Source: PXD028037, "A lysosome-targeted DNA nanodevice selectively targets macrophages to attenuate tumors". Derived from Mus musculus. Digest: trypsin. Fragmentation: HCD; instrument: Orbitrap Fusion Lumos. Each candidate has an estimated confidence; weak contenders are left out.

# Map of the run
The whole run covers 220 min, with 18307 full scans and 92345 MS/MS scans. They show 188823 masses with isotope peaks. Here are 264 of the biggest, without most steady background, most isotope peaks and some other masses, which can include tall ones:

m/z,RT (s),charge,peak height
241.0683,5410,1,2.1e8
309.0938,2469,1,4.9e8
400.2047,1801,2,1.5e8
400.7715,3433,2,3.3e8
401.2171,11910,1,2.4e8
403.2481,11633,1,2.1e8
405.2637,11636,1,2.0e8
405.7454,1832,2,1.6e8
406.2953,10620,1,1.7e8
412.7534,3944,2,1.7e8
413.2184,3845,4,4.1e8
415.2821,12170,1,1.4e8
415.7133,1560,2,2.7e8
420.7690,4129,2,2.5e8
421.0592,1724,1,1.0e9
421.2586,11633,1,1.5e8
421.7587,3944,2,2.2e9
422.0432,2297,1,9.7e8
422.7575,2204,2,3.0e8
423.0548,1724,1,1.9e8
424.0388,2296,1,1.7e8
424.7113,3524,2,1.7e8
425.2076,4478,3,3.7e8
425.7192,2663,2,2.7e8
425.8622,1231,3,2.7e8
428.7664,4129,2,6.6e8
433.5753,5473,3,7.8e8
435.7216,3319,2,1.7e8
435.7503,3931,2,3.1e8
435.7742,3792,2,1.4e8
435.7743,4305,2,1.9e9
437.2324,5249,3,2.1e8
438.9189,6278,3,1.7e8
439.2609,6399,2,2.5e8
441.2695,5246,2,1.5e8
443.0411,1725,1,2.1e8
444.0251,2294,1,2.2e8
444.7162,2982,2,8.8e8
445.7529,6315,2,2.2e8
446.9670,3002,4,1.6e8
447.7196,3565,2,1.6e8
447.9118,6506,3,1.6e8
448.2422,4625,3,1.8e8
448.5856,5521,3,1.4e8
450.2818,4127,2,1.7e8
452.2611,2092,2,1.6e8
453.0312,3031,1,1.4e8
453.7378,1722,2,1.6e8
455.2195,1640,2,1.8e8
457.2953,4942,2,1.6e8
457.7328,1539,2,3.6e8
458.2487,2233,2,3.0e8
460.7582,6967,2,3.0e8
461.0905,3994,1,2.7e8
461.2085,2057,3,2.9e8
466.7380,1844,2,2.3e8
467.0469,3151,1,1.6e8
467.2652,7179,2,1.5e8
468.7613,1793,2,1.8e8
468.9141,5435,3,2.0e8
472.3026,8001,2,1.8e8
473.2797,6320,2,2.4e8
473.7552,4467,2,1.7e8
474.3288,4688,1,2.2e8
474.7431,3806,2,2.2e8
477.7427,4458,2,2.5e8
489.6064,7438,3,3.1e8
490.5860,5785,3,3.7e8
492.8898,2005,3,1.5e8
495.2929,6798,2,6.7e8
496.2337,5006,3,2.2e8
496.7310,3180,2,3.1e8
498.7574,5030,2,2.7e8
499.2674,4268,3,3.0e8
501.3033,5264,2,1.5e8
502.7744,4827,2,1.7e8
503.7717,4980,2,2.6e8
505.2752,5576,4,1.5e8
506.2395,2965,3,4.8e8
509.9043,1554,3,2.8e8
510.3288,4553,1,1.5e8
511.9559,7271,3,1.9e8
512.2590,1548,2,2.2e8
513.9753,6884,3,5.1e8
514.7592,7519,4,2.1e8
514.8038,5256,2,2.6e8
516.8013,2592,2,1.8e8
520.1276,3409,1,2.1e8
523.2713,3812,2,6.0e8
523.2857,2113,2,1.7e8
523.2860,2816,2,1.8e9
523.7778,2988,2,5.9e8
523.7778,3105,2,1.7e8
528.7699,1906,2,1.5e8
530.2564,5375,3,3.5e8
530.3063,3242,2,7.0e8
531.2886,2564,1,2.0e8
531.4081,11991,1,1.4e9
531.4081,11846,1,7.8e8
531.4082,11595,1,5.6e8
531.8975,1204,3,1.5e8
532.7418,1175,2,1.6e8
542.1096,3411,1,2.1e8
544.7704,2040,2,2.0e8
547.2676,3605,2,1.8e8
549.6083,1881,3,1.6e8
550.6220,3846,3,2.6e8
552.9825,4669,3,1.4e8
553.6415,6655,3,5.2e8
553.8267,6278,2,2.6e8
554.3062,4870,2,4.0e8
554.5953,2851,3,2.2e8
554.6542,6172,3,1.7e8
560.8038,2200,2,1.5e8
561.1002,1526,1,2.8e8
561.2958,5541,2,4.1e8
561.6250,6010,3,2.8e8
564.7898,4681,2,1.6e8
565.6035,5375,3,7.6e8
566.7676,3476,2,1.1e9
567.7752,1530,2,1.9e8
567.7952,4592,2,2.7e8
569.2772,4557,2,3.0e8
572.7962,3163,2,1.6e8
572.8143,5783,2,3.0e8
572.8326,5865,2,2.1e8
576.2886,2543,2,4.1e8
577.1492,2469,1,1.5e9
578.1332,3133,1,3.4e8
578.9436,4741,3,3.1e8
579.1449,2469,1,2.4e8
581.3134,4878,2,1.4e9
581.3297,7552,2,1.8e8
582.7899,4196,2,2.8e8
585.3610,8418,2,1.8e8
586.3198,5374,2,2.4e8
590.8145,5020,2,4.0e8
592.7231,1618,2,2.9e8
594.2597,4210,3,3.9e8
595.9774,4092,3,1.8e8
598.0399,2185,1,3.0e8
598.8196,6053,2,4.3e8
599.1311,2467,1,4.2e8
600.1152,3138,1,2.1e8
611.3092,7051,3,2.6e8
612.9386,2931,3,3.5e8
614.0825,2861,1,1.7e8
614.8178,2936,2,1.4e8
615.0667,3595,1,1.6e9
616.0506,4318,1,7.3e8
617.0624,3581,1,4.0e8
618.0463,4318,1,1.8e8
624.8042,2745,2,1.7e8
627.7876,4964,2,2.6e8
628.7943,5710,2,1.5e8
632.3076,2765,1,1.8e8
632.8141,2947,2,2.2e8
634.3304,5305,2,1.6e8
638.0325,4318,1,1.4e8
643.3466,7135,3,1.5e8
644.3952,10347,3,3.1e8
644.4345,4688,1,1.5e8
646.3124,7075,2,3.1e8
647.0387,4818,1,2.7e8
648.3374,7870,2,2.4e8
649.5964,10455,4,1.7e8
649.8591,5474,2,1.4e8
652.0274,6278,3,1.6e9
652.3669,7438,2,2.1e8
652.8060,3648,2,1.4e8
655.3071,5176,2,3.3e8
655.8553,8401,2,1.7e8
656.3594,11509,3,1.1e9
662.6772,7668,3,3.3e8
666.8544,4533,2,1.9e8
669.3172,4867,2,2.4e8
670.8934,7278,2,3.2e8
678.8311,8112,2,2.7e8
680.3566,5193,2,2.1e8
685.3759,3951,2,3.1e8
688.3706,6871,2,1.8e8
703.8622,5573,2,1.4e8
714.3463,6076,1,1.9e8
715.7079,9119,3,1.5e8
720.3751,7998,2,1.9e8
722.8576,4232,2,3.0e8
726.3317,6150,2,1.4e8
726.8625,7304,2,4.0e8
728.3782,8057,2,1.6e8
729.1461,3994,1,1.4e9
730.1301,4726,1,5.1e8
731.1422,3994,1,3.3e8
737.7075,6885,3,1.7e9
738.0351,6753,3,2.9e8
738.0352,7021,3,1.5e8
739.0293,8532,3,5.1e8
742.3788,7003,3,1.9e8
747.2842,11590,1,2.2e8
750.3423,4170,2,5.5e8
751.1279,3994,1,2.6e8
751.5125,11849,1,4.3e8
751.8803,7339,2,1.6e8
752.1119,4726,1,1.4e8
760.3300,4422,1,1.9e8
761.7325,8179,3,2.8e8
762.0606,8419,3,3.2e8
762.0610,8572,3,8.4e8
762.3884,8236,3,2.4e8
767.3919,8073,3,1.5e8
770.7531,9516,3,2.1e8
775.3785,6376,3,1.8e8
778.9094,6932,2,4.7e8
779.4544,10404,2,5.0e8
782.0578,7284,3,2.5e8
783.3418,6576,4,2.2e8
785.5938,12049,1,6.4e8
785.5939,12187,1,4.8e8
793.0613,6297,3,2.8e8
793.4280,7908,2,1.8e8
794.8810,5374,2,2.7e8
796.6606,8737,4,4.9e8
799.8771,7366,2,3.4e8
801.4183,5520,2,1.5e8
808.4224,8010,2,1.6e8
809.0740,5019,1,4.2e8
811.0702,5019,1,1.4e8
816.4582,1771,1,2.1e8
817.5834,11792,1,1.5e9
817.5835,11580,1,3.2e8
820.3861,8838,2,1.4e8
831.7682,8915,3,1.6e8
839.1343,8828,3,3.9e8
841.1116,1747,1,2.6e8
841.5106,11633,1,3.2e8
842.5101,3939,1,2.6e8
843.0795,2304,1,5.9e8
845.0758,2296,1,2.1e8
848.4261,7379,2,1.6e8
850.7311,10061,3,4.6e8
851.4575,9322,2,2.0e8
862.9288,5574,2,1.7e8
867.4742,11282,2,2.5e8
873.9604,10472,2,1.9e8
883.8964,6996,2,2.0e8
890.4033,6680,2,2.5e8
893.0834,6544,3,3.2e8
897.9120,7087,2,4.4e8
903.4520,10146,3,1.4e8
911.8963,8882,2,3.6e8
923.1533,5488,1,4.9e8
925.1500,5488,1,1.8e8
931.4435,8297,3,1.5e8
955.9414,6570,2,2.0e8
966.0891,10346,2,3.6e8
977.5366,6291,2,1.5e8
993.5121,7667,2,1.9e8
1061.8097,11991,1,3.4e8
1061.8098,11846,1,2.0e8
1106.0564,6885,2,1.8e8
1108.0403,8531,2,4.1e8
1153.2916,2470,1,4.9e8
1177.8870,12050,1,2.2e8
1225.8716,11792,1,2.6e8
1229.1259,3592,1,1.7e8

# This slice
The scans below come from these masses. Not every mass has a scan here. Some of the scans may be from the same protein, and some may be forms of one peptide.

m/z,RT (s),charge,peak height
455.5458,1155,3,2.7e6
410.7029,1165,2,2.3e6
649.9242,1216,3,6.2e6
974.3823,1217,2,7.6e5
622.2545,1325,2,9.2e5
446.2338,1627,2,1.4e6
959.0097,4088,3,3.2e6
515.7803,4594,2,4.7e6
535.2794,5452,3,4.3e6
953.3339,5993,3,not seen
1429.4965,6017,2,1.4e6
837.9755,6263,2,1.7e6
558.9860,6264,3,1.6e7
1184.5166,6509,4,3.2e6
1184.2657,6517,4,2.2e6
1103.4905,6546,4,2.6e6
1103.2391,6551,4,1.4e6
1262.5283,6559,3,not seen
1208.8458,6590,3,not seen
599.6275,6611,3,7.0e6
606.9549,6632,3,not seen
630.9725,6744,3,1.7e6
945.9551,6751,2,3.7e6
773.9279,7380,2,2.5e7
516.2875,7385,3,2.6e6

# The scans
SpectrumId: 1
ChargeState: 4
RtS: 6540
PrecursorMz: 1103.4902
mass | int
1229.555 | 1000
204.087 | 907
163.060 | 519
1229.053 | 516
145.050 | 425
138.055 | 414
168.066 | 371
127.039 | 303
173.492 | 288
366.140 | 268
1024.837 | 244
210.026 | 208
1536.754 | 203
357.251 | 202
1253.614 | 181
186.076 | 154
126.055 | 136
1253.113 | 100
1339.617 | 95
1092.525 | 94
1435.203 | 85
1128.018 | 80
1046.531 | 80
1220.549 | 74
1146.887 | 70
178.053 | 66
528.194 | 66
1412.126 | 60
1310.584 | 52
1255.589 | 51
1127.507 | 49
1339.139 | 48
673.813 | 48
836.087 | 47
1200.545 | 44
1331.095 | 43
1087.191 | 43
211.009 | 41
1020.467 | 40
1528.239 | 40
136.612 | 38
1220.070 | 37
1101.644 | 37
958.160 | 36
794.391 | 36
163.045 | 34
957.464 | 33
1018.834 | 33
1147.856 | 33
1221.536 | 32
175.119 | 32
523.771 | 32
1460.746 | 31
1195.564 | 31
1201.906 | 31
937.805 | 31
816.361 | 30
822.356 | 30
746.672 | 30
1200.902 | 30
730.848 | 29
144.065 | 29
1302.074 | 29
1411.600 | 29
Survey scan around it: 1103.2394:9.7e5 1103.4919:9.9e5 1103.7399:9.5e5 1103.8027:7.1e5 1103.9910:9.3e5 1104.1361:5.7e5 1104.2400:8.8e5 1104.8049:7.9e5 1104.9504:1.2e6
Call: FDKGPFEKN[Glycan:HexNAc2Hex7]C[Carbamidomethyl]SVQC[Carbamidomethyl]AGMTLQTIPLK isolated at M+1 [fairly confident]
Annotated peaks:
357.25,y3 +PLK
1101.64,y10
1310.58,b11
1200.55,b21++
138.06,oxonium HexNAc fragment
144.07,oxonium HexNAc fragment
168.07,oxonium HexNAc-2H2O
186.08,oxonium HexNAc-H2O
204.09,oxonium HexNAc
366.14,oxonium HexHexNAc
528.19,oxonium Hex2HexNAc
1024.84,Y1+++
1092.53,Y2+++
1435.20,Y0++
1536.75,Y1++

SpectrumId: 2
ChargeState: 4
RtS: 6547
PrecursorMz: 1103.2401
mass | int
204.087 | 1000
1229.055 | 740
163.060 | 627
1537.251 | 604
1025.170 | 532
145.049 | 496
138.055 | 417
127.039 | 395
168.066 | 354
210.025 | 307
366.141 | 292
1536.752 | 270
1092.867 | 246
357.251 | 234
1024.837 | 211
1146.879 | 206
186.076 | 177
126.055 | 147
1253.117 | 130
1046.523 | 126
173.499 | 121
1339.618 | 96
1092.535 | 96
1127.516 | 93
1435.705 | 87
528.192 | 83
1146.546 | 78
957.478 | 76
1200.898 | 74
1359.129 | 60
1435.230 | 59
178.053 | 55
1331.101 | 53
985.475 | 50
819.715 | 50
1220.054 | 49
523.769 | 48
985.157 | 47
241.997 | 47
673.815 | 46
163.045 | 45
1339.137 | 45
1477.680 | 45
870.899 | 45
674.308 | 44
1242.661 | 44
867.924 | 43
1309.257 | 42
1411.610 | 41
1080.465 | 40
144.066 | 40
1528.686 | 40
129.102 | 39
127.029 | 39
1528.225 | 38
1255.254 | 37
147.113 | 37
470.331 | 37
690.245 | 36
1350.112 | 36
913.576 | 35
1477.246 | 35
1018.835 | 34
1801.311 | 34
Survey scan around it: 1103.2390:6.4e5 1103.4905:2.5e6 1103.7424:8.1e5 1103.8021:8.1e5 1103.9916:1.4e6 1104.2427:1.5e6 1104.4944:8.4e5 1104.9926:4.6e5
Call: no peptide assigned

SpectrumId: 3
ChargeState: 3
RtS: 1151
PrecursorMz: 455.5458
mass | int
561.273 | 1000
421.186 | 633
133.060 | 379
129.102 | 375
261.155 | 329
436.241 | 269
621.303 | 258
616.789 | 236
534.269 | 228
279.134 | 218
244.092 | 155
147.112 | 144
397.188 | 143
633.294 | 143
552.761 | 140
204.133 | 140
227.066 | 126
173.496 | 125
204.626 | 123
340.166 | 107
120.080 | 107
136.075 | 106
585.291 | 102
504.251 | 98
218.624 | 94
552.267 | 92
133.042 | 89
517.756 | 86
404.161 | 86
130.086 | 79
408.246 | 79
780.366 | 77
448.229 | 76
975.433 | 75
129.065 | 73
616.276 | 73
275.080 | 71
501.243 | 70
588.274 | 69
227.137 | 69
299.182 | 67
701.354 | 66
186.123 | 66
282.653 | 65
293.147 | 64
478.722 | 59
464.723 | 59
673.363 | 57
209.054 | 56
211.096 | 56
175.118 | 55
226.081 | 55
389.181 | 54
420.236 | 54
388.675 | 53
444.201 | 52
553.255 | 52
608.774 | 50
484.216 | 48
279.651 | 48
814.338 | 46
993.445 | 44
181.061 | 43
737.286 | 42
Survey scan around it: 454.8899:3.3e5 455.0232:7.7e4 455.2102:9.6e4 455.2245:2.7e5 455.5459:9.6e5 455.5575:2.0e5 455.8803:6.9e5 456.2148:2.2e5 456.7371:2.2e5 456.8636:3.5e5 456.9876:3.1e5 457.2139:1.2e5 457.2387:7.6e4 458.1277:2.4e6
Call: DQSREQSLC[Carbamidomethyl]GGK [confident]
Annotated peaks:
147.11,y1 +K
204.13,y2 +G
261.16,y3 +G
421.19,y4 +C[Carbamidomethyl]
211.10,y4++
534.27,y5 +L
621.30,y6 +S
517.76,y9++ +REQ
561.27,y10++ +S
244.09,b2 +DQ
129.10,y1-H2O
130.09,y1-NH3
186.12,y2-H2O
404.16,y4-NH3
552.27,y10-H2O++
552.76,y10-NH3++
616.79,y11-NH3++
226.08,b2-H2O
227.07,b2-NH3
814.34,b7-NH3
275.08,int. C[Carbamidomethyl]GG
501.24,int. QSRE
133.04,imm C(cam)

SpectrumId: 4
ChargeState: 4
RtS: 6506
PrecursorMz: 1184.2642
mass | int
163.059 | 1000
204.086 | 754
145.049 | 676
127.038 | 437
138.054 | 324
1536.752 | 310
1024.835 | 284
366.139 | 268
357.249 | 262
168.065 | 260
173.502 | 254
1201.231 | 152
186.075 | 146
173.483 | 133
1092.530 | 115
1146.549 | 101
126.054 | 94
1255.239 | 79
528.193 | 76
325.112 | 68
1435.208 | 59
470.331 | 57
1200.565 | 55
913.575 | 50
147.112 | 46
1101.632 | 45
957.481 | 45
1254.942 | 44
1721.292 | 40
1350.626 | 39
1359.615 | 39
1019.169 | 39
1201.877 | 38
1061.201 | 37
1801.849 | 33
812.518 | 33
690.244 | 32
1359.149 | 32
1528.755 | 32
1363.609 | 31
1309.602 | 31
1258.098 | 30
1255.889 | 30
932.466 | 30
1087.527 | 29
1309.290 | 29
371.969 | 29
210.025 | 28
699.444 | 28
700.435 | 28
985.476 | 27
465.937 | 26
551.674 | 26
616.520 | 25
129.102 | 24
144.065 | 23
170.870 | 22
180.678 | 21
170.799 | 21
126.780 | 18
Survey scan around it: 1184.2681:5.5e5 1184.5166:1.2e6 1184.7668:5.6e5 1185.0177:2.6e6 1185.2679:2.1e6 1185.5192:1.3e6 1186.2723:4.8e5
Call: FDKGPFEKN[Glycan:HexNAc2Hex9]C[Carbamidomethyl]SVQC[Carbamidomethyl]AGMTLQTIPLK [fairly confident]
Annotated peaks:
147.11,y1 +K
357.25,y3 +PL
470.33,y4 +I
699.44,y6 +QT
812.52,y7 +L
913.58,y8 +T
1101.63,y10 +GM
1200.57,b21++
129.10,y1-H2O
932.47,b8-NH3
138.05,oxonium HexNAc fragment
144.07,oxonium HexNAc fragment
168.07,oxonium HexNAc-2H2O
186.08,oxonium HexNAc-H2O
204.09,oxonium HexNAc
366.14,oxonium HexHexNAc
528.19,oxonium Hex2HexNAc
1024.84,Y1+++
1092.53,Y2+++
1146.55,Y3+++
1435.21,Y0++
1536.75,Y1++

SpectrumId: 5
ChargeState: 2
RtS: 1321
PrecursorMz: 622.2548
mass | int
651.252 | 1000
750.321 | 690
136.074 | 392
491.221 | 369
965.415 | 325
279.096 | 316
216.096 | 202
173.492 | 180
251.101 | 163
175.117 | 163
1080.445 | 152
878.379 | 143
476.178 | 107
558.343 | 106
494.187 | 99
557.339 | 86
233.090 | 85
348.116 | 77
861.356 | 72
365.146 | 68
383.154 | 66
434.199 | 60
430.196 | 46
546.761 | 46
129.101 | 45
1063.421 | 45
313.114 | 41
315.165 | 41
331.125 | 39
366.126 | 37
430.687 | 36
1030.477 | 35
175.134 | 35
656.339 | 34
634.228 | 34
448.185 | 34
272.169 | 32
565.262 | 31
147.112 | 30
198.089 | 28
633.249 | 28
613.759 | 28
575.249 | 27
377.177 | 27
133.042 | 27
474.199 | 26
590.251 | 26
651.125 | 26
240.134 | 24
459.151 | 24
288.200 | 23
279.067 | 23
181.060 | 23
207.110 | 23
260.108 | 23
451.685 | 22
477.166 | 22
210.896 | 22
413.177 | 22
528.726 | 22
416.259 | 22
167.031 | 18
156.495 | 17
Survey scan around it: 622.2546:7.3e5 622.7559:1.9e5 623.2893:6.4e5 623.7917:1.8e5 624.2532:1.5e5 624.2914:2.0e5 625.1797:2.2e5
Call: YN[Deamidated]SQVC[Carbamidomethyl]GGSDR [confident]
Annotated peaks:
175.12,y1 +R
377.18,y3 +SD
434.20,y4 +G
491.22,y5 +G
651.25,y6 +C[Carbamidomethyl]
750.32,y7 +V
878.38,y8 +Q
965.42,y9 +S
1080.45,y10 +N[Deamidated]
279.10,b2 +YN[Deamidated]
366.13,b3 +S
494.19,b4 +Q
474.20,y5-NH3
633.25,y6-H2O
634.23,y6-NH3
861.36,y8-NH3
430.69,y8-H2O++
1063.42,y10-NH3
348.12,b3-H2O
476.18,b4-H2O
477.17,b4-NH3
575.25,b5-H2O
251.10,a2
198.09,int. SQ-H2O
216.10,int. SQ
260.11,int. VC[Carbamidomethyl]
313.11,int. N[Deamidated]SQ-H2O
315.17,int. SQV
331.13,int. N[Deamidated]SQ
430.20,int. N[Deamidated]SQV
133.04,imm C(cam)
136.07,imm Y

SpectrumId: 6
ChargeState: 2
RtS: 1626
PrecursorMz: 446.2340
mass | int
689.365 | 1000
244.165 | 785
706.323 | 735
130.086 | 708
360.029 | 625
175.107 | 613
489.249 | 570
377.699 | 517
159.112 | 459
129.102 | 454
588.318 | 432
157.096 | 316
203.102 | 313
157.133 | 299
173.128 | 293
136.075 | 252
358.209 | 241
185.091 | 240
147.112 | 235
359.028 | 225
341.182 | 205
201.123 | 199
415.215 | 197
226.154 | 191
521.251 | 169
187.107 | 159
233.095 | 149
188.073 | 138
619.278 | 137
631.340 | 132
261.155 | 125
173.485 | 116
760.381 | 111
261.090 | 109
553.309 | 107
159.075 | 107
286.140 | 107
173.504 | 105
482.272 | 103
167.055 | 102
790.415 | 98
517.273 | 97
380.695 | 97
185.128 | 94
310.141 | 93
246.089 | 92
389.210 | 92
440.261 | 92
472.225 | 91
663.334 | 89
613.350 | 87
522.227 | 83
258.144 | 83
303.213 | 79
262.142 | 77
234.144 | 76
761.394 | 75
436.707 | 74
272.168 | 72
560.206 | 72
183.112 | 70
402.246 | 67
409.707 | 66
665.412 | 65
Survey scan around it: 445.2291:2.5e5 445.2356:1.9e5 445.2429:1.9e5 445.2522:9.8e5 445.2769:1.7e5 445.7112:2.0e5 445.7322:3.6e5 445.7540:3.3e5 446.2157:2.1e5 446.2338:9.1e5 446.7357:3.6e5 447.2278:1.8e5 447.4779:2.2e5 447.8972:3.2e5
Call: TTTVMNPK [confident]
Annotated peaks:
147.11,y1 +K
244.17,y2 +P
358.21,y3 +N
489.25,y4 +M
588.32,y5 +V
689.37,y6 +T
790.42,y7 +T
203.10,b2 +TT
129.10,y1-H2O
130.09,y1-NH3
226.15,y2-H2O
341.18,y3-NH3
472.23,y4-NH3
185.09,b2-H2O
286.14,b3-H2O
175.11,a2
173.13,int. TV-CO
183.11,int. TV-H2O
201.12,int. TV
246.09,int. MN

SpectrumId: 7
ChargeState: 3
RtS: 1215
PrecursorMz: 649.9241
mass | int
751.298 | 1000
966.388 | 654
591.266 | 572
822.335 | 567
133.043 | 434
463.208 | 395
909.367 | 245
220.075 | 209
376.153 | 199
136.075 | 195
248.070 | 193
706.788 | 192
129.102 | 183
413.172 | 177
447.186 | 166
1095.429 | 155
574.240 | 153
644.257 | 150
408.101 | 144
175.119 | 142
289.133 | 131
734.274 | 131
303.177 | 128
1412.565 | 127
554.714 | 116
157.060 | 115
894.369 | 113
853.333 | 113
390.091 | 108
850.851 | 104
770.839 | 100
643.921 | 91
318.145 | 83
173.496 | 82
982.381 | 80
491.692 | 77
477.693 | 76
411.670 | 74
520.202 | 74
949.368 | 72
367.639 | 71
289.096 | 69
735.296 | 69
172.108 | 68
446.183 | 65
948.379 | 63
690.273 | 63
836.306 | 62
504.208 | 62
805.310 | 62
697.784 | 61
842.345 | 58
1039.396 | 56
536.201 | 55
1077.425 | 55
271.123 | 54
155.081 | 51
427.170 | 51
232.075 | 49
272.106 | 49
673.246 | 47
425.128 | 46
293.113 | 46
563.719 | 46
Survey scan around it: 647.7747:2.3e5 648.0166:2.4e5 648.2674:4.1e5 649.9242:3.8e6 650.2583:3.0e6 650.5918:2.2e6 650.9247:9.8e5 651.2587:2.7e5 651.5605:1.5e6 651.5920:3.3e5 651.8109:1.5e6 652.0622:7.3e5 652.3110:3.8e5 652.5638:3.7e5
Call: C[Carbamidomethyl]SC[Carbamidomethyl]KPGYEGSAC[Carbamidomethyl]QC[Carbamidomethyl]QR [confident]
Annotated peaks:
175.12,y1 +R
303.18,y2 +Q
463.21,y3 +C[Carbamidomethyl]
591.27,y4 +Q
751.30,y5 +C[Carbamidomethyl]
376.15,y5++
822.34,y6 +A
411.67,y6++
909.37,y7 +S
966.39,y8 +G
1095.43,y9 +E
1412.57,y12 +PGY
706.79,y12++
770.84,y13++ +K
850.85,y14++ +C[Carbamidomethyl]
894.37,y15++ +S
248.07,b2 +C[Carbamidomethyl]S
408.10,b3 +C[Carbamidomethyl]
536.20,b4 +K
690.27,b6 +PG
853.33,b7 +Y
427.17,b7++
982.38,b8 +E
491.69,b8++
1039.40,b9 +G
520.20,b9++
563.72,b10++ +S
446.18,y3-NH3
574.24,y4-NH3
734.27,y5-NH3
367.64,y5-NH3++
805.31,y6-NH3
948.38,y8-H2O
949.37,y8-NH3
1077.43,y9-H2O
697.78,y12-H2O++
842.35,y14-NH3++
390.09,b3-H2O
673.25,b6-NH3
836.31,b7-NH3
554.71,b10-H2O++
133.04,a1
220.08,a2
643.92,precursor-H2O+++
155.08,int. PG
232.08,int. AC[Carbamidomethyl]
289.10,int. C[Carbamidomethyl]Q
289.13,int. C[Carbamidomethyl]K
293.11,int. YE
318.15,int. PGY
447.19,int. PGYE
504.21,int. PGYEG
136.08,imm Y
644.26,precursor-H2O+++ M+1

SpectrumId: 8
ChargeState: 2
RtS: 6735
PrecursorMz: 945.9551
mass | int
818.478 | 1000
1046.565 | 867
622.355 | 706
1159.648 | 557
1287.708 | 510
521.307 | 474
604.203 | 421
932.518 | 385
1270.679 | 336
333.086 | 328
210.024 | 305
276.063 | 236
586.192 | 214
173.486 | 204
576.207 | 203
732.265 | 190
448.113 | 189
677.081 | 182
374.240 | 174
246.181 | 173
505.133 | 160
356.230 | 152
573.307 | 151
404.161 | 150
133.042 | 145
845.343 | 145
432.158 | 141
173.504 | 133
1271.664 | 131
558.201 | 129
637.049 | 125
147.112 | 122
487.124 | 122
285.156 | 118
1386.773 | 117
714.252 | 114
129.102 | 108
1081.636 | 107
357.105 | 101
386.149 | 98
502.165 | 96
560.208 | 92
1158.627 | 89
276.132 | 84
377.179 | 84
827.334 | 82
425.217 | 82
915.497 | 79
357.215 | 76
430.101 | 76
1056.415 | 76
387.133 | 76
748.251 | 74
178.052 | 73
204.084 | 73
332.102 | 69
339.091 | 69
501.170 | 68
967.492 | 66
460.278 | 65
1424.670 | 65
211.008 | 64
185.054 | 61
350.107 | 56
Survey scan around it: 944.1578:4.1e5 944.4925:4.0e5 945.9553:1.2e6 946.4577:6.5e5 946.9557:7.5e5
Call: GDC[Carbamidomethyl]DGVQINNPVTFQVK [confident]
Annotated peaks:
147.11,y1 +K
246.18,y2 +V
374.24,y3 +Q
521.31,y4 +F
622.36,y5 +T
818.48,y7 +PV
932.52,y8 +N
1046.57,y9 +N
1159.65,y10 +I
1287.71,y11 +Q
1386.77,y12 +V
333.09,b3 +GDC[Carbamidomethyl]
448.11,b4 +D
505.13,b5 +G
604.20,b6 +V
732.27,b7 +Q
845.34,b8 +I
129.10,y1-H2O
356.23,y3-H2O
357.22,y3-NH3
915.50,y8-NH3
1270.68,y11-NH3
430.10,b4-H2O
487.12,b5-H2O
586.19,b6-H2O
714.25,b7-H2O
827.33,b8-H2O
1056.42,b10-NH3
576.21,a6
276.06,int. DC[Carbamidomethyl]
276.13,int. FQ
285.16,int. GVQ
377.18,int. TFQ
425.22,int. NNPV
133.04,imm C(cam)

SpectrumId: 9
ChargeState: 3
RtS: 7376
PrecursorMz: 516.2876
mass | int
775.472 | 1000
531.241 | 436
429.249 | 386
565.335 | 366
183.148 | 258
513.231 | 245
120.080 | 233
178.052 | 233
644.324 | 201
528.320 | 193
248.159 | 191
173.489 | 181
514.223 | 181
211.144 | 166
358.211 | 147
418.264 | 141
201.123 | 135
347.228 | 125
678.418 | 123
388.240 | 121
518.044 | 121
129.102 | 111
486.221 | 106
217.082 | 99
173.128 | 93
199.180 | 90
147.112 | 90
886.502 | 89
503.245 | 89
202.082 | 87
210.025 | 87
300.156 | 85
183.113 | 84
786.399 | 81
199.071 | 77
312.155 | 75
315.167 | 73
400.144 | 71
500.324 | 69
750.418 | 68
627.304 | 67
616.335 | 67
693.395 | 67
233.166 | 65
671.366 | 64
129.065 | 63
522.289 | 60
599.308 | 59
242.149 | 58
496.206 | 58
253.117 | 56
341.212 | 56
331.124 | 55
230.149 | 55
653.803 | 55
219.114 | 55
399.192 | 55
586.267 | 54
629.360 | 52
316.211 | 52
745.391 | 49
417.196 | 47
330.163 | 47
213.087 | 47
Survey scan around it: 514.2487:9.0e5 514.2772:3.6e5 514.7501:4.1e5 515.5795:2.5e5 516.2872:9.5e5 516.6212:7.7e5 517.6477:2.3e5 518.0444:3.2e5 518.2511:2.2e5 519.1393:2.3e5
Call: LSESNIQPIFAVTK [confident]
Annotated peaks:
147.11,y1 +K
248.16,y2 +T
347.23,y3 +V
418.26,y4 +A
565.34,y5 +F
678.42,y6 +I
775.47,y7 +P
388.24,y7++
201.12,b2 +LS
330.16,b3 +E
417.20,b4 +S
531.24,b5 +N
644.32,b6 +I
129.10,y1-H2O
230.15,y2-H2O
886.50,y8-NH3
183.11,b2-H2O
312.16,b3-H2O
399.19,b4-H2O
513.23,b5-H2O
514.22,b5-NH3
627.30,b6-NH3
173.13,a2
503.25,a5
183.15,int. PI-CO
199.07,int. SE-H2O
202.08,int. SN
211.14,int. PI
217.08,int. SE
219.11,int. FA
242.15,int. IQ
315.17,int. SNI
331.12,int. ESN
358.21,int. PIF
429.25,int. PIFA
528.32,int. PIFAV
629.36,int. PIFAVT
120.08,imm F

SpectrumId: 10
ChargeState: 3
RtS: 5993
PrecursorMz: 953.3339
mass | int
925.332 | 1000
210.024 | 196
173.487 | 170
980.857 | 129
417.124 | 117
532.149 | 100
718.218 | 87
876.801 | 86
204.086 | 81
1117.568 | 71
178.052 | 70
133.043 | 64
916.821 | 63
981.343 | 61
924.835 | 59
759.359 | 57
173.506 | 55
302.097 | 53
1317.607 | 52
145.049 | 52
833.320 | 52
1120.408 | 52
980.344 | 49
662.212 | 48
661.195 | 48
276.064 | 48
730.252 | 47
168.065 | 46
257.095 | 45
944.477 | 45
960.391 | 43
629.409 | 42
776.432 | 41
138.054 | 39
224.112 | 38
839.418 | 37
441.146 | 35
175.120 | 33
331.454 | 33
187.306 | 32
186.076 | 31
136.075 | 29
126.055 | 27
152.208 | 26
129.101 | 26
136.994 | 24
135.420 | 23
Call: C[Pyro-carbamidomethyl]IC[Carbamidomethyl]DEGYQPPMC[Carbamidomethyl]EDC[Carbamidomethyl]PSC[Carbamidomethyl]GSHC[Carbamidomethyl]R [tentative]
Annotated peaks:
175.12,y1 +R
960.39,y8
1120.41,y9 +C[Carbamidomethyl]
876.80,y14++
925.33,y15++ +P
257.10,b2 +C[Pyro-carbamidomethyl]I
417.12,b3 +C[Carbamidomethyl]
532.15,b4 +D
661.20,b5 +E
718.22,b6 +G
916.82,y15-NH3++
980.34,y16-H2O++
980.86,y16-NH3++
276.06,int. C[Carbamidomethyl]D
302.10,int. DEG
730.25,int. PPMC[Carbamidomethyl]ED
133.04,imm C(cam)
136.08,imm Y

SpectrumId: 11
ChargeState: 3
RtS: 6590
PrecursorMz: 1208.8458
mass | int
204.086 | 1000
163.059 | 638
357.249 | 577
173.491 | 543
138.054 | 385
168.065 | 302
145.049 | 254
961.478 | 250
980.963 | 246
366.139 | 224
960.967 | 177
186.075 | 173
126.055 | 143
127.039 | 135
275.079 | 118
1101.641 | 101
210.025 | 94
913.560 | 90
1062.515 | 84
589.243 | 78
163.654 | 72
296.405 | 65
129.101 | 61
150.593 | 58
Call: N[Glycan:HexNAc2Hex8]C[Carbamidomethyl]SVQC[Carbamidomethyl]AGMTLQTIPLK isolated at M+1 [fairly confident]
Annotated peaks:
357.25,y3 +PLK
913.56,y8
1101.64,y10 +GM
275.08,b2 +NC[Carbamidomethyl]
589.24,b5 +SVQ
129.10,y1-H2O
138.05,oxonium HexNAc fragment
168.07,oxonium HexNAc-2H2O
186.08,oxonium HexNAc-H2O
204.09,oxonium HexNAc
366.14,oxonium HexHexNAc
960.97,Y0++
1062.52,Y1++

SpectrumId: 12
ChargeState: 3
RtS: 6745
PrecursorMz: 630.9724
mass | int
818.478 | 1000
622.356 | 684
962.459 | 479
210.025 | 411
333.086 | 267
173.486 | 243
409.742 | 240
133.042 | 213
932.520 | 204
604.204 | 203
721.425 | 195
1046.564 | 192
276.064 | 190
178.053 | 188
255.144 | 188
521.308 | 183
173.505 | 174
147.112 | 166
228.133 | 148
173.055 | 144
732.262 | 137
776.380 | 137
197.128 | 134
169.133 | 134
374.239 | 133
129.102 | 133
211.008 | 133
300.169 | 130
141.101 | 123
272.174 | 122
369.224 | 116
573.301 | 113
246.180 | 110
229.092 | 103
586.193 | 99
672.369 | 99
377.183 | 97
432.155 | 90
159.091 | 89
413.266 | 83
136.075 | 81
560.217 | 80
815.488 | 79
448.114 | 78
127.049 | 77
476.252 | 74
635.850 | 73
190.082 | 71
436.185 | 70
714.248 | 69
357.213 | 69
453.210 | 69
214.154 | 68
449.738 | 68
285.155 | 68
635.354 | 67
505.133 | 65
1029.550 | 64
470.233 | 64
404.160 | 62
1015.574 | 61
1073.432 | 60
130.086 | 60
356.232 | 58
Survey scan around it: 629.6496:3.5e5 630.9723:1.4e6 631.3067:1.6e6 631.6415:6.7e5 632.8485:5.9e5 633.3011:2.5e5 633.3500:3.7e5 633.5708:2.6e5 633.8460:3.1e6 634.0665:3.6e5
The same neutral mass as scan 8, at another charge and at about the same time. Shared peaks include scan 8's y1, y2, y3, y4, y5, y7, y8 and y9.
Call: GDC[Carbamidomethyl]DGVQINNPVTFQVK [confident]
Annotated peaks:
147.11,y1 +K
246.18,y2 +V
374.24,y3 +Q
521.31,y4 +F
622.36,y5 +T
721.43,y6 +V
818.48,y7 +P
409.74,y7++
932.52,y8 +N
1046.56,y9 +N
173.06,b2 +GD
333.09,b3 +C[Carbamidomethyl]
448.11,b4 +D
505.13,b5 +G
604.20,b6 +V
732.26,b7 +Q
1073.43,b10 +INN
129.10,y1-H2O
130.09,y1-NH3
356.23,y3-H2O
357.21,y3-NH3
635.35,y11-H2O++
635.85,y11-NH3++
586.19,b6-H2O
714.25,b7-H2O
169.13,int. PV-CO
197.13,int. PV
228.13,int. VQ
229.09,int. NN
276.06,int. DC[Carbamidomethyl]
285.16,int. GVQ
377.18,int. TFQ
432.16,int. C[Carbamidomethyl]DGV
470.23,int. QINN
476.25,int. VTFQ
573.30,int. PVTFQ
672.37,int. PVTFQV
133.04,imm C(cam)

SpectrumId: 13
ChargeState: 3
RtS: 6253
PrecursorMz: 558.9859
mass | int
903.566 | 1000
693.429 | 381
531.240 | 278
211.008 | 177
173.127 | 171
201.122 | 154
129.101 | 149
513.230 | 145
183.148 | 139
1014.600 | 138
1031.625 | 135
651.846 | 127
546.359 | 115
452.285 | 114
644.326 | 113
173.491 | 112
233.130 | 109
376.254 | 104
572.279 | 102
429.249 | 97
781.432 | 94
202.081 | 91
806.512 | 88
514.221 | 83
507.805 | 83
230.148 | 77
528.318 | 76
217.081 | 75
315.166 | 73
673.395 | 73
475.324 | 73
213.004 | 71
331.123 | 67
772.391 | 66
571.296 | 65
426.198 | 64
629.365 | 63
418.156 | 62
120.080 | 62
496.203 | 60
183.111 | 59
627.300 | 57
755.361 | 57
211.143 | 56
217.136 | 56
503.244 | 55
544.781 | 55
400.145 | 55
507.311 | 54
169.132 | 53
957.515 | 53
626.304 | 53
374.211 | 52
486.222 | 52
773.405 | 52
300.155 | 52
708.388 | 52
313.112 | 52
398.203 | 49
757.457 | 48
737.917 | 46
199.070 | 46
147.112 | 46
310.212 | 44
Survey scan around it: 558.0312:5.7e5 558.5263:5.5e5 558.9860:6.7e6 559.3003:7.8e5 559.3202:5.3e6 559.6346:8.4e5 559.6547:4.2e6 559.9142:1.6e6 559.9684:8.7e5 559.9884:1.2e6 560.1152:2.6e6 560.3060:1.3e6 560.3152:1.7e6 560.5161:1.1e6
Against scan 9, this peptide measures about 128.09 Da heavier. Recurring here: scan 9's b2, b5, b6 and y1. Shifted by that mass: scan 9's y2 to 376.25 (y3 here), y3 to 475.32 (y4 here), y4 to 546.36 (y5 here), y5 to 693.43 (y6 here), y6 to 806.51 (y7 here).
Call: LSESNIQPIFAVTKK [confident]
Annotated peaks:
147.11,y1 +K
376.25,y3 +TK
475.32,y4 +V
546.36,y5 +A
693.43,y6 +F
806.51,y7 +I
903.57,y8 +P
452.29,y8++
1031.63,y9 +Q
673.40,y12++ +SNI
737.92,y13++ +E
781.43,y14++ +S
201.12,b2 +LS
531.24,b5 +ESN
644.33,b6 +I
772.39,b7 +Q
129.10,y1-H2O
1014.60,y9-NH3
507.31,y9-H2O++
507.81,y9-NH3++
183.11,b2-H2O
513.23,b5-H2O
627.30,b6-NH3
755.36,b7-NH3
173.13,a2
503.24,a5
183.15,int. PI-CO
199.07,int. SE-H2O
202.08,int. SN
211.14,int. PI
217.08,int. SE
230.15,int. TK
313.11,int. ESN-H2O
315.17,int. SNI
331.12,int. ESN
418.16,int. SESN
429.25,int. PIFA
528.32,int. PIFAV
629.37,int. PIFAVT
120.08,imm F

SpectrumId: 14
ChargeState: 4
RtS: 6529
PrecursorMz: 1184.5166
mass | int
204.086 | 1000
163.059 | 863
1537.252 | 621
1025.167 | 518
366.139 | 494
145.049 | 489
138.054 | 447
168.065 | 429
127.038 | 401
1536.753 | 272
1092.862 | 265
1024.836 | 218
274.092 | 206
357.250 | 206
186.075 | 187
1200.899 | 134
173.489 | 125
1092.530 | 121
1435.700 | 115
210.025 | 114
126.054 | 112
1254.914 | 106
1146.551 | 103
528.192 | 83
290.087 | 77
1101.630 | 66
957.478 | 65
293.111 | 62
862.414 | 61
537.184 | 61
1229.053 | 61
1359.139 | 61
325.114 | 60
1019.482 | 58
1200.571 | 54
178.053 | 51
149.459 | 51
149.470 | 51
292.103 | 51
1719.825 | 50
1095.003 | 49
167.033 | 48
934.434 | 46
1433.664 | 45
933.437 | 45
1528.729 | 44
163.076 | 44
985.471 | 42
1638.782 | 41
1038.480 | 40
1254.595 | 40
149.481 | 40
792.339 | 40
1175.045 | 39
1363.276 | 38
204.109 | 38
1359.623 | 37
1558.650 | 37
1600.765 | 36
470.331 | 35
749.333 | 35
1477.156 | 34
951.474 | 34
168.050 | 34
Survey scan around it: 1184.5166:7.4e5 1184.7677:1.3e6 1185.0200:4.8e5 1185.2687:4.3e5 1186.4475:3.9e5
Call: no reliable match

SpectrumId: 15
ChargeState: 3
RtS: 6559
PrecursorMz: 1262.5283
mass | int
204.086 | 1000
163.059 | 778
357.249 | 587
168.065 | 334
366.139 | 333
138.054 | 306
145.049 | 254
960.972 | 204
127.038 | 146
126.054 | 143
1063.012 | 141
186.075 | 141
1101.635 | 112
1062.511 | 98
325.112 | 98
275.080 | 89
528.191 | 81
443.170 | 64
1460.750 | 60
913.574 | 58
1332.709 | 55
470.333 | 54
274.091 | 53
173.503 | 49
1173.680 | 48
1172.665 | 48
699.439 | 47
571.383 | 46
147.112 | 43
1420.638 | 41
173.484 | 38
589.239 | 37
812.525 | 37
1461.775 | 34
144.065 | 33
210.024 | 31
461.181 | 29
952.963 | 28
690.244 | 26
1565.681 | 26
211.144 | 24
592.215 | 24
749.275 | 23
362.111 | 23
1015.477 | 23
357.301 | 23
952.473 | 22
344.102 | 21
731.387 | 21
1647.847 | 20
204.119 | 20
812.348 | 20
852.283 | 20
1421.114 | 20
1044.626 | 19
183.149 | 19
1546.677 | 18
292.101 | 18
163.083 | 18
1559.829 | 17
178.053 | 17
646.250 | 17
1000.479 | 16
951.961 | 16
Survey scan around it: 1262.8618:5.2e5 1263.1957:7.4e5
Call: NC[Carbamidomethyl]SVQC[Carbamidomethyl]AGMTLQTIPLK, glycosylated (about 1865 Da of glycan, composition uncertain) [fairly confident]
Annotated peaks:
147.11,y1 +K
357.25,y3 +PL
470.33,y4 +I
571.38,y5 +T
699.44,y6 +Q
812.53,y7 +L
913.57,y8 +T
1044.63,y9 +M
1101.64,y10 +G
1172.67,y11 +A
1332.71,y12 +C[Carbamidomethyl]
1460.75,y13 +Q
1559.83,y14 +V
275.08,b2 +NC[Carbamidomethyl]
362.11,b3 +S
461.18,b4 +V
589.24,b5 +Q
749.28,b6 +C[Carbamidomethyl]
344.10,b3-H2O
443.17,b4-H2O
1546.68,b14-H2O
138.05,oxonium HexNAc fragment
144.07,oxonium HexNAc fragment
168.07,oxonium HexNAc-2H2O
186.08,oxonium HexNAc-H2O
204.09,oxonium HexNAc
366.14,oxonium HexHexNAc
528.19,oxonium Hex2HexNAc
960.97,Y0++
1062.51,Y1++
183.15,int. IP-CO
211.14,int. IP
1063.01,Y1++ M+1

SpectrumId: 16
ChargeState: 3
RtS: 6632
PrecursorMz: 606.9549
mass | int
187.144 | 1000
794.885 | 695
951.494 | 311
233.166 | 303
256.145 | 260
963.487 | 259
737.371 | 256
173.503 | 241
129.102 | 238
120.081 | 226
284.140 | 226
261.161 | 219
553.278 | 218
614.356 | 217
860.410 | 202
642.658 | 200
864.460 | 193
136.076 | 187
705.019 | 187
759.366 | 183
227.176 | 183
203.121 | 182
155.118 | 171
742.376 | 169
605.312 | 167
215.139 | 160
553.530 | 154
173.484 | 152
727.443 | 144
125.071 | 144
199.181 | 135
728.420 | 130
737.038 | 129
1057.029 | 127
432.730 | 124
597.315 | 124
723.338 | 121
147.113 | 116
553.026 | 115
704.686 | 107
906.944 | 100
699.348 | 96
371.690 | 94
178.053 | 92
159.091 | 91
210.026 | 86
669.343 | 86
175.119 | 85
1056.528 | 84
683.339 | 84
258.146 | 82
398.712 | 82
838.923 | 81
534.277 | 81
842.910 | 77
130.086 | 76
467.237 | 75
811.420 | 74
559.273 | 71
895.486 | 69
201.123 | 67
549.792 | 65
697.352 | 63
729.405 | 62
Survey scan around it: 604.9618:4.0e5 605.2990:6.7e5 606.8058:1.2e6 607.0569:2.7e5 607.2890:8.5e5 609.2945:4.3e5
Call: unknown

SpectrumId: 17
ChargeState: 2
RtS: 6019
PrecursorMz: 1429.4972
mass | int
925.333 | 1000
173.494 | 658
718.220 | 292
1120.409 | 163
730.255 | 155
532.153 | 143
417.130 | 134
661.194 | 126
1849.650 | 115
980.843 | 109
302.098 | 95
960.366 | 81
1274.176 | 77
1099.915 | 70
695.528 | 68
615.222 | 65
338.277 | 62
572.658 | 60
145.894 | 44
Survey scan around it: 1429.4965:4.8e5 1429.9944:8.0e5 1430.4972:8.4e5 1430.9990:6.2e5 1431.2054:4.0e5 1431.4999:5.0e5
Call: C[Pyro-carbamidomethyl]IC[Carbamidomethyl]DEGYQPPMC[Carbamidomethyl]EDC[Carbamidomethyl]PSC[Carbamidomethyl]GSHC[Carbamidomethyl]R [tentative]
Annotated peaks:
960.37,y8
1120.41,y9 +C[Carbamidomethyl]
1849.65,y15
925.33,y15++
417.13,b3 +C[Pyro-carbamidomethyl]IC[Carbamidomethyl]
532.15,b4 +D
661.19,b5 +E
718.22,b6 +G
980.84,y16-NH3++
302.10,int. DEG
615.22,int. PPMC[Carbamidomethyl]E
730.26,int. PPMC[Carbamidomethyl]ED

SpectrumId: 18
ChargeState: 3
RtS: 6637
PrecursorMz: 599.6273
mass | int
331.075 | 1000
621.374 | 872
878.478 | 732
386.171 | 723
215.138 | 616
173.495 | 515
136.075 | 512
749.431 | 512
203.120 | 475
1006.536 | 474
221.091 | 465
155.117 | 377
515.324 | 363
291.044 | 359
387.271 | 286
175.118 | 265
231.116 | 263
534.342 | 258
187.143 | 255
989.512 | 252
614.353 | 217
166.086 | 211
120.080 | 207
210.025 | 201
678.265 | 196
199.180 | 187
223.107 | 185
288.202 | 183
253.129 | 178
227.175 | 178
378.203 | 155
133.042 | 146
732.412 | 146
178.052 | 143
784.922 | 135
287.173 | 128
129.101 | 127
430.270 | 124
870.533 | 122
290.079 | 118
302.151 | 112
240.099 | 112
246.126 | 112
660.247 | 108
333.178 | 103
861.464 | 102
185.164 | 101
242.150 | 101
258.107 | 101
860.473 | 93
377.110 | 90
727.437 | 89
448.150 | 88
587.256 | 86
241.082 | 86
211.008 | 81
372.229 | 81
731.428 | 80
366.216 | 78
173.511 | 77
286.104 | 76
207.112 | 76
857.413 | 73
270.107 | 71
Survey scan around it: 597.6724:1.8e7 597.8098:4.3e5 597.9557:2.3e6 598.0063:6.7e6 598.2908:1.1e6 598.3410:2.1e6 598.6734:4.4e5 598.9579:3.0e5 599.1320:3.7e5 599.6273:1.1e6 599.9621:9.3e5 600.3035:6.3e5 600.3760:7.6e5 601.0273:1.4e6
Call: VMASEC[Carbamidomethyl]IQEQSFVIR [confident]
Annotated peaks:
175.12,y1 +R
288.20,y2 +I
387.27,y3 +V
534.34,y4 +F
621.37,y5 +S
749.43,y6 +Q
878.48,y7 +E
1006.54,y8 +Q
231.12,b2 +VM
302.15,b3 +A
678.27,b6 +SEC[Carbamidomethyl]
731.43,y6-H2O
732.41,y6-NH3
366.22,y6-H2O++
860.47,y7-H2O
989.51,y8-NH3
660.25,b6-H2O
203.12,a2
377.11,int. SEC[Carbamidomethyl]
386.17,int. QEQ
448.15,int. ASEC[Carbamidomethyl]
120.08,imm F
133.04,imm C(cam)

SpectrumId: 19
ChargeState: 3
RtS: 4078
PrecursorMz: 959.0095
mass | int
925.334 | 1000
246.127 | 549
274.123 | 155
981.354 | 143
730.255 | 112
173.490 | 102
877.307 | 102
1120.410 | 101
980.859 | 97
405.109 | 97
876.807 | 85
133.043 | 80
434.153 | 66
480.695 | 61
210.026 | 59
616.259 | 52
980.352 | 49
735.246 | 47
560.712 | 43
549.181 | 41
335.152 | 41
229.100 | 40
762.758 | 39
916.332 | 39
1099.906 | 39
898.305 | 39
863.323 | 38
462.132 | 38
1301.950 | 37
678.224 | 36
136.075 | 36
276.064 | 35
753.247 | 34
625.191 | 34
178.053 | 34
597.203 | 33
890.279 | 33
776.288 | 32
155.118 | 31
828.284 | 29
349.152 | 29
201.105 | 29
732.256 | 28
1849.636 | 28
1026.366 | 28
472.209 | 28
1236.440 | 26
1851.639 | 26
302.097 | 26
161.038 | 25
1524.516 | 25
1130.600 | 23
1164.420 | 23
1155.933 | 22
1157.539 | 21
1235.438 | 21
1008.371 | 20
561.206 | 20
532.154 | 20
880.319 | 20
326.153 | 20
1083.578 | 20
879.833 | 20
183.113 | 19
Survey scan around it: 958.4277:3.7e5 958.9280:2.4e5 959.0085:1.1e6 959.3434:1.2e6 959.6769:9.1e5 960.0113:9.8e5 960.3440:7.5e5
Call: C[Carbamidomethyl]IC[Carbamidomethyl]DEGYQPPMC[Carbamidomethyl]EDC[Carbamidomethyl]PSC[Carbamidomethyl]GSHC[Carbamidomethyl]R [confident]
Annotated peaks:
335.15,y2 +C[Carbamidomethyl]R
472.21,y3 +H
616.26,y5 +GS
776.29,y6 +C[Carbamidomethyl]
863.32,y7 +S
480.70,y8++ +P
1120.41,y9 +C[Carbamidomethyl]
560.71,y9++
1235.44,y10 +D
1524.52,y12 +C[Carbamidomethyl]E
762.76,y12++
828.28,y13++ +M
876.81,y14++ +P
1849.64,y15 +P
925.33,y15++
274.12,b2 +C[Carbamidomethyl]I
434.15,b3 +C[Carbamidomethyl]
549.18,b4 +D
678.22,b5 +E
735.25,b6 +G
898.31,b7 +Y
1026.37,b8 +Q
916.33,y15-H2O++
980.35,y16-H2O++
980.86,y16-NH3++
133.04,a1
246.13,a2
201.11,int. PM-CO
229.10,int. PM
276.06,int. C[Carbamidomethyl]D
302.10,int. DEG
326.15,int. PPM
349.15,int. GYQ
405.11,int. C[Carbamidomethyl]DE
462.13,int. C[Carbamidomethyl]DEG
730.26,int. PPMC[Carbamidomethyl]ED
136.08,imm Y
877.31,y14++ M+1
981.35,y16-NH3++ M+1
1236.44,y10 M+1

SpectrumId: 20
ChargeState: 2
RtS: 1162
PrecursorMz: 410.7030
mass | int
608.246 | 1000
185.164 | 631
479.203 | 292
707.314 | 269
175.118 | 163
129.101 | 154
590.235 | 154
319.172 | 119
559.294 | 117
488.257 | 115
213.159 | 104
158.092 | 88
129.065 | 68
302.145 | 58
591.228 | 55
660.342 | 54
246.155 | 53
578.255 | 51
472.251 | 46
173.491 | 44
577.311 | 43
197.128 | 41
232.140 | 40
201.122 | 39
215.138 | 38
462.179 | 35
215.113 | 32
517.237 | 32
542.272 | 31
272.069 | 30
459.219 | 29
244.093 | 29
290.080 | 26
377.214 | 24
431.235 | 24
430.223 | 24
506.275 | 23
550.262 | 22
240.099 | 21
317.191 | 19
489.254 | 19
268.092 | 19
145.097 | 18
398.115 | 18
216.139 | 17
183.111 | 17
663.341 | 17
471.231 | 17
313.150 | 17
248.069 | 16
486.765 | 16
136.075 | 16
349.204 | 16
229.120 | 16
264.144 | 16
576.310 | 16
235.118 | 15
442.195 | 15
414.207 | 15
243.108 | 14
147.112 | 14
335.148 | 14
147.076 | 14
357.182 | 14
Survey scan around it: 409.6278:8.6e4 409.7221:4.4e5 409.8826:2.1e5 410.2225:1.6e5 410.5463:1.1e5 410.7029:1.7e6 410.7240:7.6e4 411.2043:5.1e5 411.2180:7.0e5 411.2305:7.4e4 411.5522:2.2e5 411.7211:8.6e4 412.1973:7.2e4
Call: LVEC[Carbamidomethyl]SGR [confident]
Annotated peaks:
175.12,y1 +R
232.14,y2 +G
319.17,y3 +S
479.20,y4 +C[Carbamidomethyl]
608.25,y5 +E
707.31,y6 +V
213.16,b2 +LV
158.09,y1-NH3
215.11,y2-NH3
302.15,y3-NH3
462.18,y4-NH3
590.24,y5-H2O
185.16,a2
201.12,int. VE-CO
229.12,int. VE
248.07,int. C[Carbamidomethyl]S
272.07,int. EC[Carbamidomethyl]-H2O
290.08,int. EC[Carbamidomethyl]

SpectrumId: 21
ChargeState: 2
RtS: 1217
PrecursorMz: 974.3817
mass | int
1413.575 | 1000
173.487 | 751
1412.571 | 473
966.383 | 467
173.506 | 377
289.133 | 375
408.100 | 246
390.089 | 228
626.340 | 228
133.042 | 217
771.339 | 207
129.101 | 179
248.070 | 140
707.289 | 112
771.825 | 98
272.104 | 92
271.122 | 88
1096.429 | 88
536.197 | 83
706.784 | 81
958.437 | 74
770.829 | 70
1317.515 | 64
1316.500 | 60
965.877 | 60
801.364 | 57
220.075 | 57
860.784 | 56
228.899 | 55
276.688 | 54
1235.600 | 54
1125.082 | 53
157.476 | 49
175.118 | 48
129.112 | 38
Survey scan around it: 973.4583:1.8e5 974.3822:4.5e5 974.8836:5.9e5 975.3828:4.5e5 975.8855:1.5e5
The same neutral mass as scan 7, at another charge and at about the same time. Recurring here: that scan's b2, b3, b4, y1, y8, y12, y12++ and y13++.
Call: C[Carbamidomethyl]SC[Carbamidomethyl]KPGYEGSAC[Carbamidomethyl]QC[Carbamidomethyl]QR [fairly confident]
Annotated peaks:
175.12,y1 +R
966.38,y8
1412.57,y12
706.78,y12++
770.83,y13++ +K
248.07,b2 +C[Carbamidomethyl]S
408.10,b3 +C[Carbamidomethyl]
536.20,b4 +K
390.09,b3-H2O
133.04,a1
220.08,a2
965.88,precursor-NH3++
129.11,imm R
707.29,y12++ M+1

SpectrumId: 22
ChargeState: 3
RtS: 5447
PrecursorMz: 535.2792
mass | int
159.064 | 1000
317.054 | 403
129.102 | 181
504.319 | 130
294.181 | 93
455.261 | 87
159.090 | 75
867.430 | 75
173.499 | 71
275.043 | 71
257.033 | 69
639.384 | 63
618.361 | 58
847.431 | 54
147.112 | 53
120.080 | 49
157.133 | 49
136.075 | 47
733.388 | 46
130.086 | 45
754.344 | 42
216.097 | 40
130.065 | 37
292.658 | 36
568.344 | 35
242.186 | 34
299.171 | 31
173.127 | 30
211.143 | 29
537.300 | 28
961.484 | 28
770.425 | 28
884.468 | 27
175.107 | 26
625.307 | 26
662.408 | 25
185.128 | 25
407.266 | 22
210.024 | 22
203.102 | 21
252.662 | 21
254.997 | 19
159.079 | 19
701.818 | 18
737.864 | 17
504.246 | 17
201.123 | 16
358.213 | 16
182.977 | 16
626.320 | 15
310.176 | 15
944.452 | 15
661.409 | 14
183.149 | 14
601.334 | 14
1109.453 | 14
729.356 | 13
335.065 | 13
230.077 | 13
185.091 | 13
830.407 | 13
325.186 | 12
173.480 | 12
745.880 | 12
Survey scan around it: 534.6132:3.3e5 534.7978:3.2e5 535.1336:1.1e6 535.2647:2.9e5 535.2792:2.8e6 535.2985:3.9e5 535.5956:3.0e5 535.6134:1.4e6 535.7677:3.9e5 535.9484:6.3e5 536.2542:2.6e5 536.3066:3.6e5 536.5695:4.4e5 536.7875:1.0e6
Call: LKSQWNNDNPLFK [confident]
Annotated peaks:
147.11,y1 +K
294.18,y2 +F
407.27,y3 +L
504.32,y4 +P
252.66,y4++
618.36,y5 +N
733.39,y6 +D
847.43,y7 +N
961.48,y8 +N
745.88,y12++
242.19,b2 +LK
729.36,b12++
129.10,y1-H2O
130.09,y1-NH3
601.33,y5-NH3
830.41,y7-NH3
944.45,y8-NH3
325.19,int. NPL
358.21,int. PLF
120.08,imm F
159.09,imm W

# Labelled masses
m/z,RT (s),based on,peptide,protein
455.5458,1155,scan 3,DQSREQSLC[Carbamidomethyl]GGK,Itgb2
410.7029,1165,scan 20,LVEC[Carbamidomethyl]SGR,Itgb2
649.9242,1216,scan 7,C[Carbamidomethyl]SC[Carbamidomethyl]KPGYEGSAC[Carbamidomethyl]QC[Carbamidomethyl]QR,Itgb2
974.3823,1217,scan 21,C[Carbamidomethyl]SC[Carbamidomethyl]KPGYEGSAC[Carbamidomethyl]QC[Carbamidomethyl]QR,Itgb2
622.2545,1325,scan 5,YN[Deamidated]SQVC[Carbamidomethyl]GGSDR,Itgb2
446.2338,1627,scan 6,TTTVMNPK,Itgb2
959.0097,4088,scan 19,C[Carbamidomethyl]IC[Carbamidomethyl]DEGYQPPMC[Carbamidomethyl]EDC[Carbamidomethyl]PSC[Carbamidomethyl]GSHC[Carbamidomethyl]R,Itgb2
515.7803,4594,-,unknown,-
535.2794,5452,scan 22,LKSQWNNDNPLFK,Itgb2
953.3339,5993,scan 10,C[Pyro-carbamidomethyl]IC[Carbamidomethyl]DEGYQPPMC[Carbamidomethyl]EDC[Carbamidomethyl]PSC[Carbamidomethyl]GSHC[Carbamidomethyl]R (only a guess),"Itgb2, if the peptide is right"
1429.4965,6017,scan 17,C[Pyro-carbamidomethyl]IC[Carbamidomethyl]DEGYQPPMC[Carbamidomethyl]EDC[Carbamidomethyl]PSC[Carbamidomethyl]GSHC[Carbamidomethyl]R (only a guess),"Itgb2, if the peptide is right"
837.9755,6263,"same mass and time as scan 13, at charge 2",LSESNIQPIFAVTKK,Itgb2
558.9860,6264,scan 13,LSESNIQPIFAVTKK,Itgb2
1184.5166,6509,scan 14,unknown,-
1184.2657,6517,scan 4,FDKGPFEKN[Glycan:HexNAc2Hex9]C[Carbamidomethyl]SVQC[Carbamidomethyl]AGMTLQTIPLK,Itgb2
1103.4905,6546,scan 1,FDKGPFEKN[Glycan:HexNAc2Hex7]C[Carbamidomethyl]SVQC[Carbamidomethyl]AGMTLQTIPLK isolated at M+1,Itgb2
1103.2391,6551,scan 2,unknown,-
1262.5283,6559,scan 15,"NC[Carbamidomethyl]SVQC[Carbamidomethyl]AGMTLQTIPLK, glycosylated (about 1865 Da of glycan, composition uncertain)",Itgb2
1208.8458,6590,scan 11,N[Glycan:HexNAc2Hex8]C[Carbamidomethyl]SVQC[Carbamidomethyl]AGMTLQTIPLK isolated at M+1,Itgb2
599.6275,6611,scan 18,VMASEC[Carbamidomethyl]IQEQSFVIR,Itgb2
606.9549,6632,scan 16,unknown,-
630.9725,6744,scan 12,GDC[Carbamidomethyl]DGVQINNPVTFQVK,Itgb2
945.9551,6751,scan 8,GDC[Carbamidomethyl]DGVQINNPVTFQVK,Itgb2
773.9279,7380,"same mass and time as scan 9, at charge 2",LSESNIQPIFAVTK,Itgb2
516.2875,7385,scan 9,LSESNIQPIFAVTK,Itgb2

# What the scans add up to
- Scans 1, 3, 4, 5, 6, 7, 8, 9, 11, 12, 13, 15, 18, 19, 20, 21 and 22: 13 peptides of Integrin beta-2 (Itgb2, P11835). These scans cover residues 312-326, 399-430, 452-463, 545-555, 563-578, 588-594, 602-624, 636-660, 745-757 and 760-767 of its 771 residues. Scans 10 and 17 may belong here too.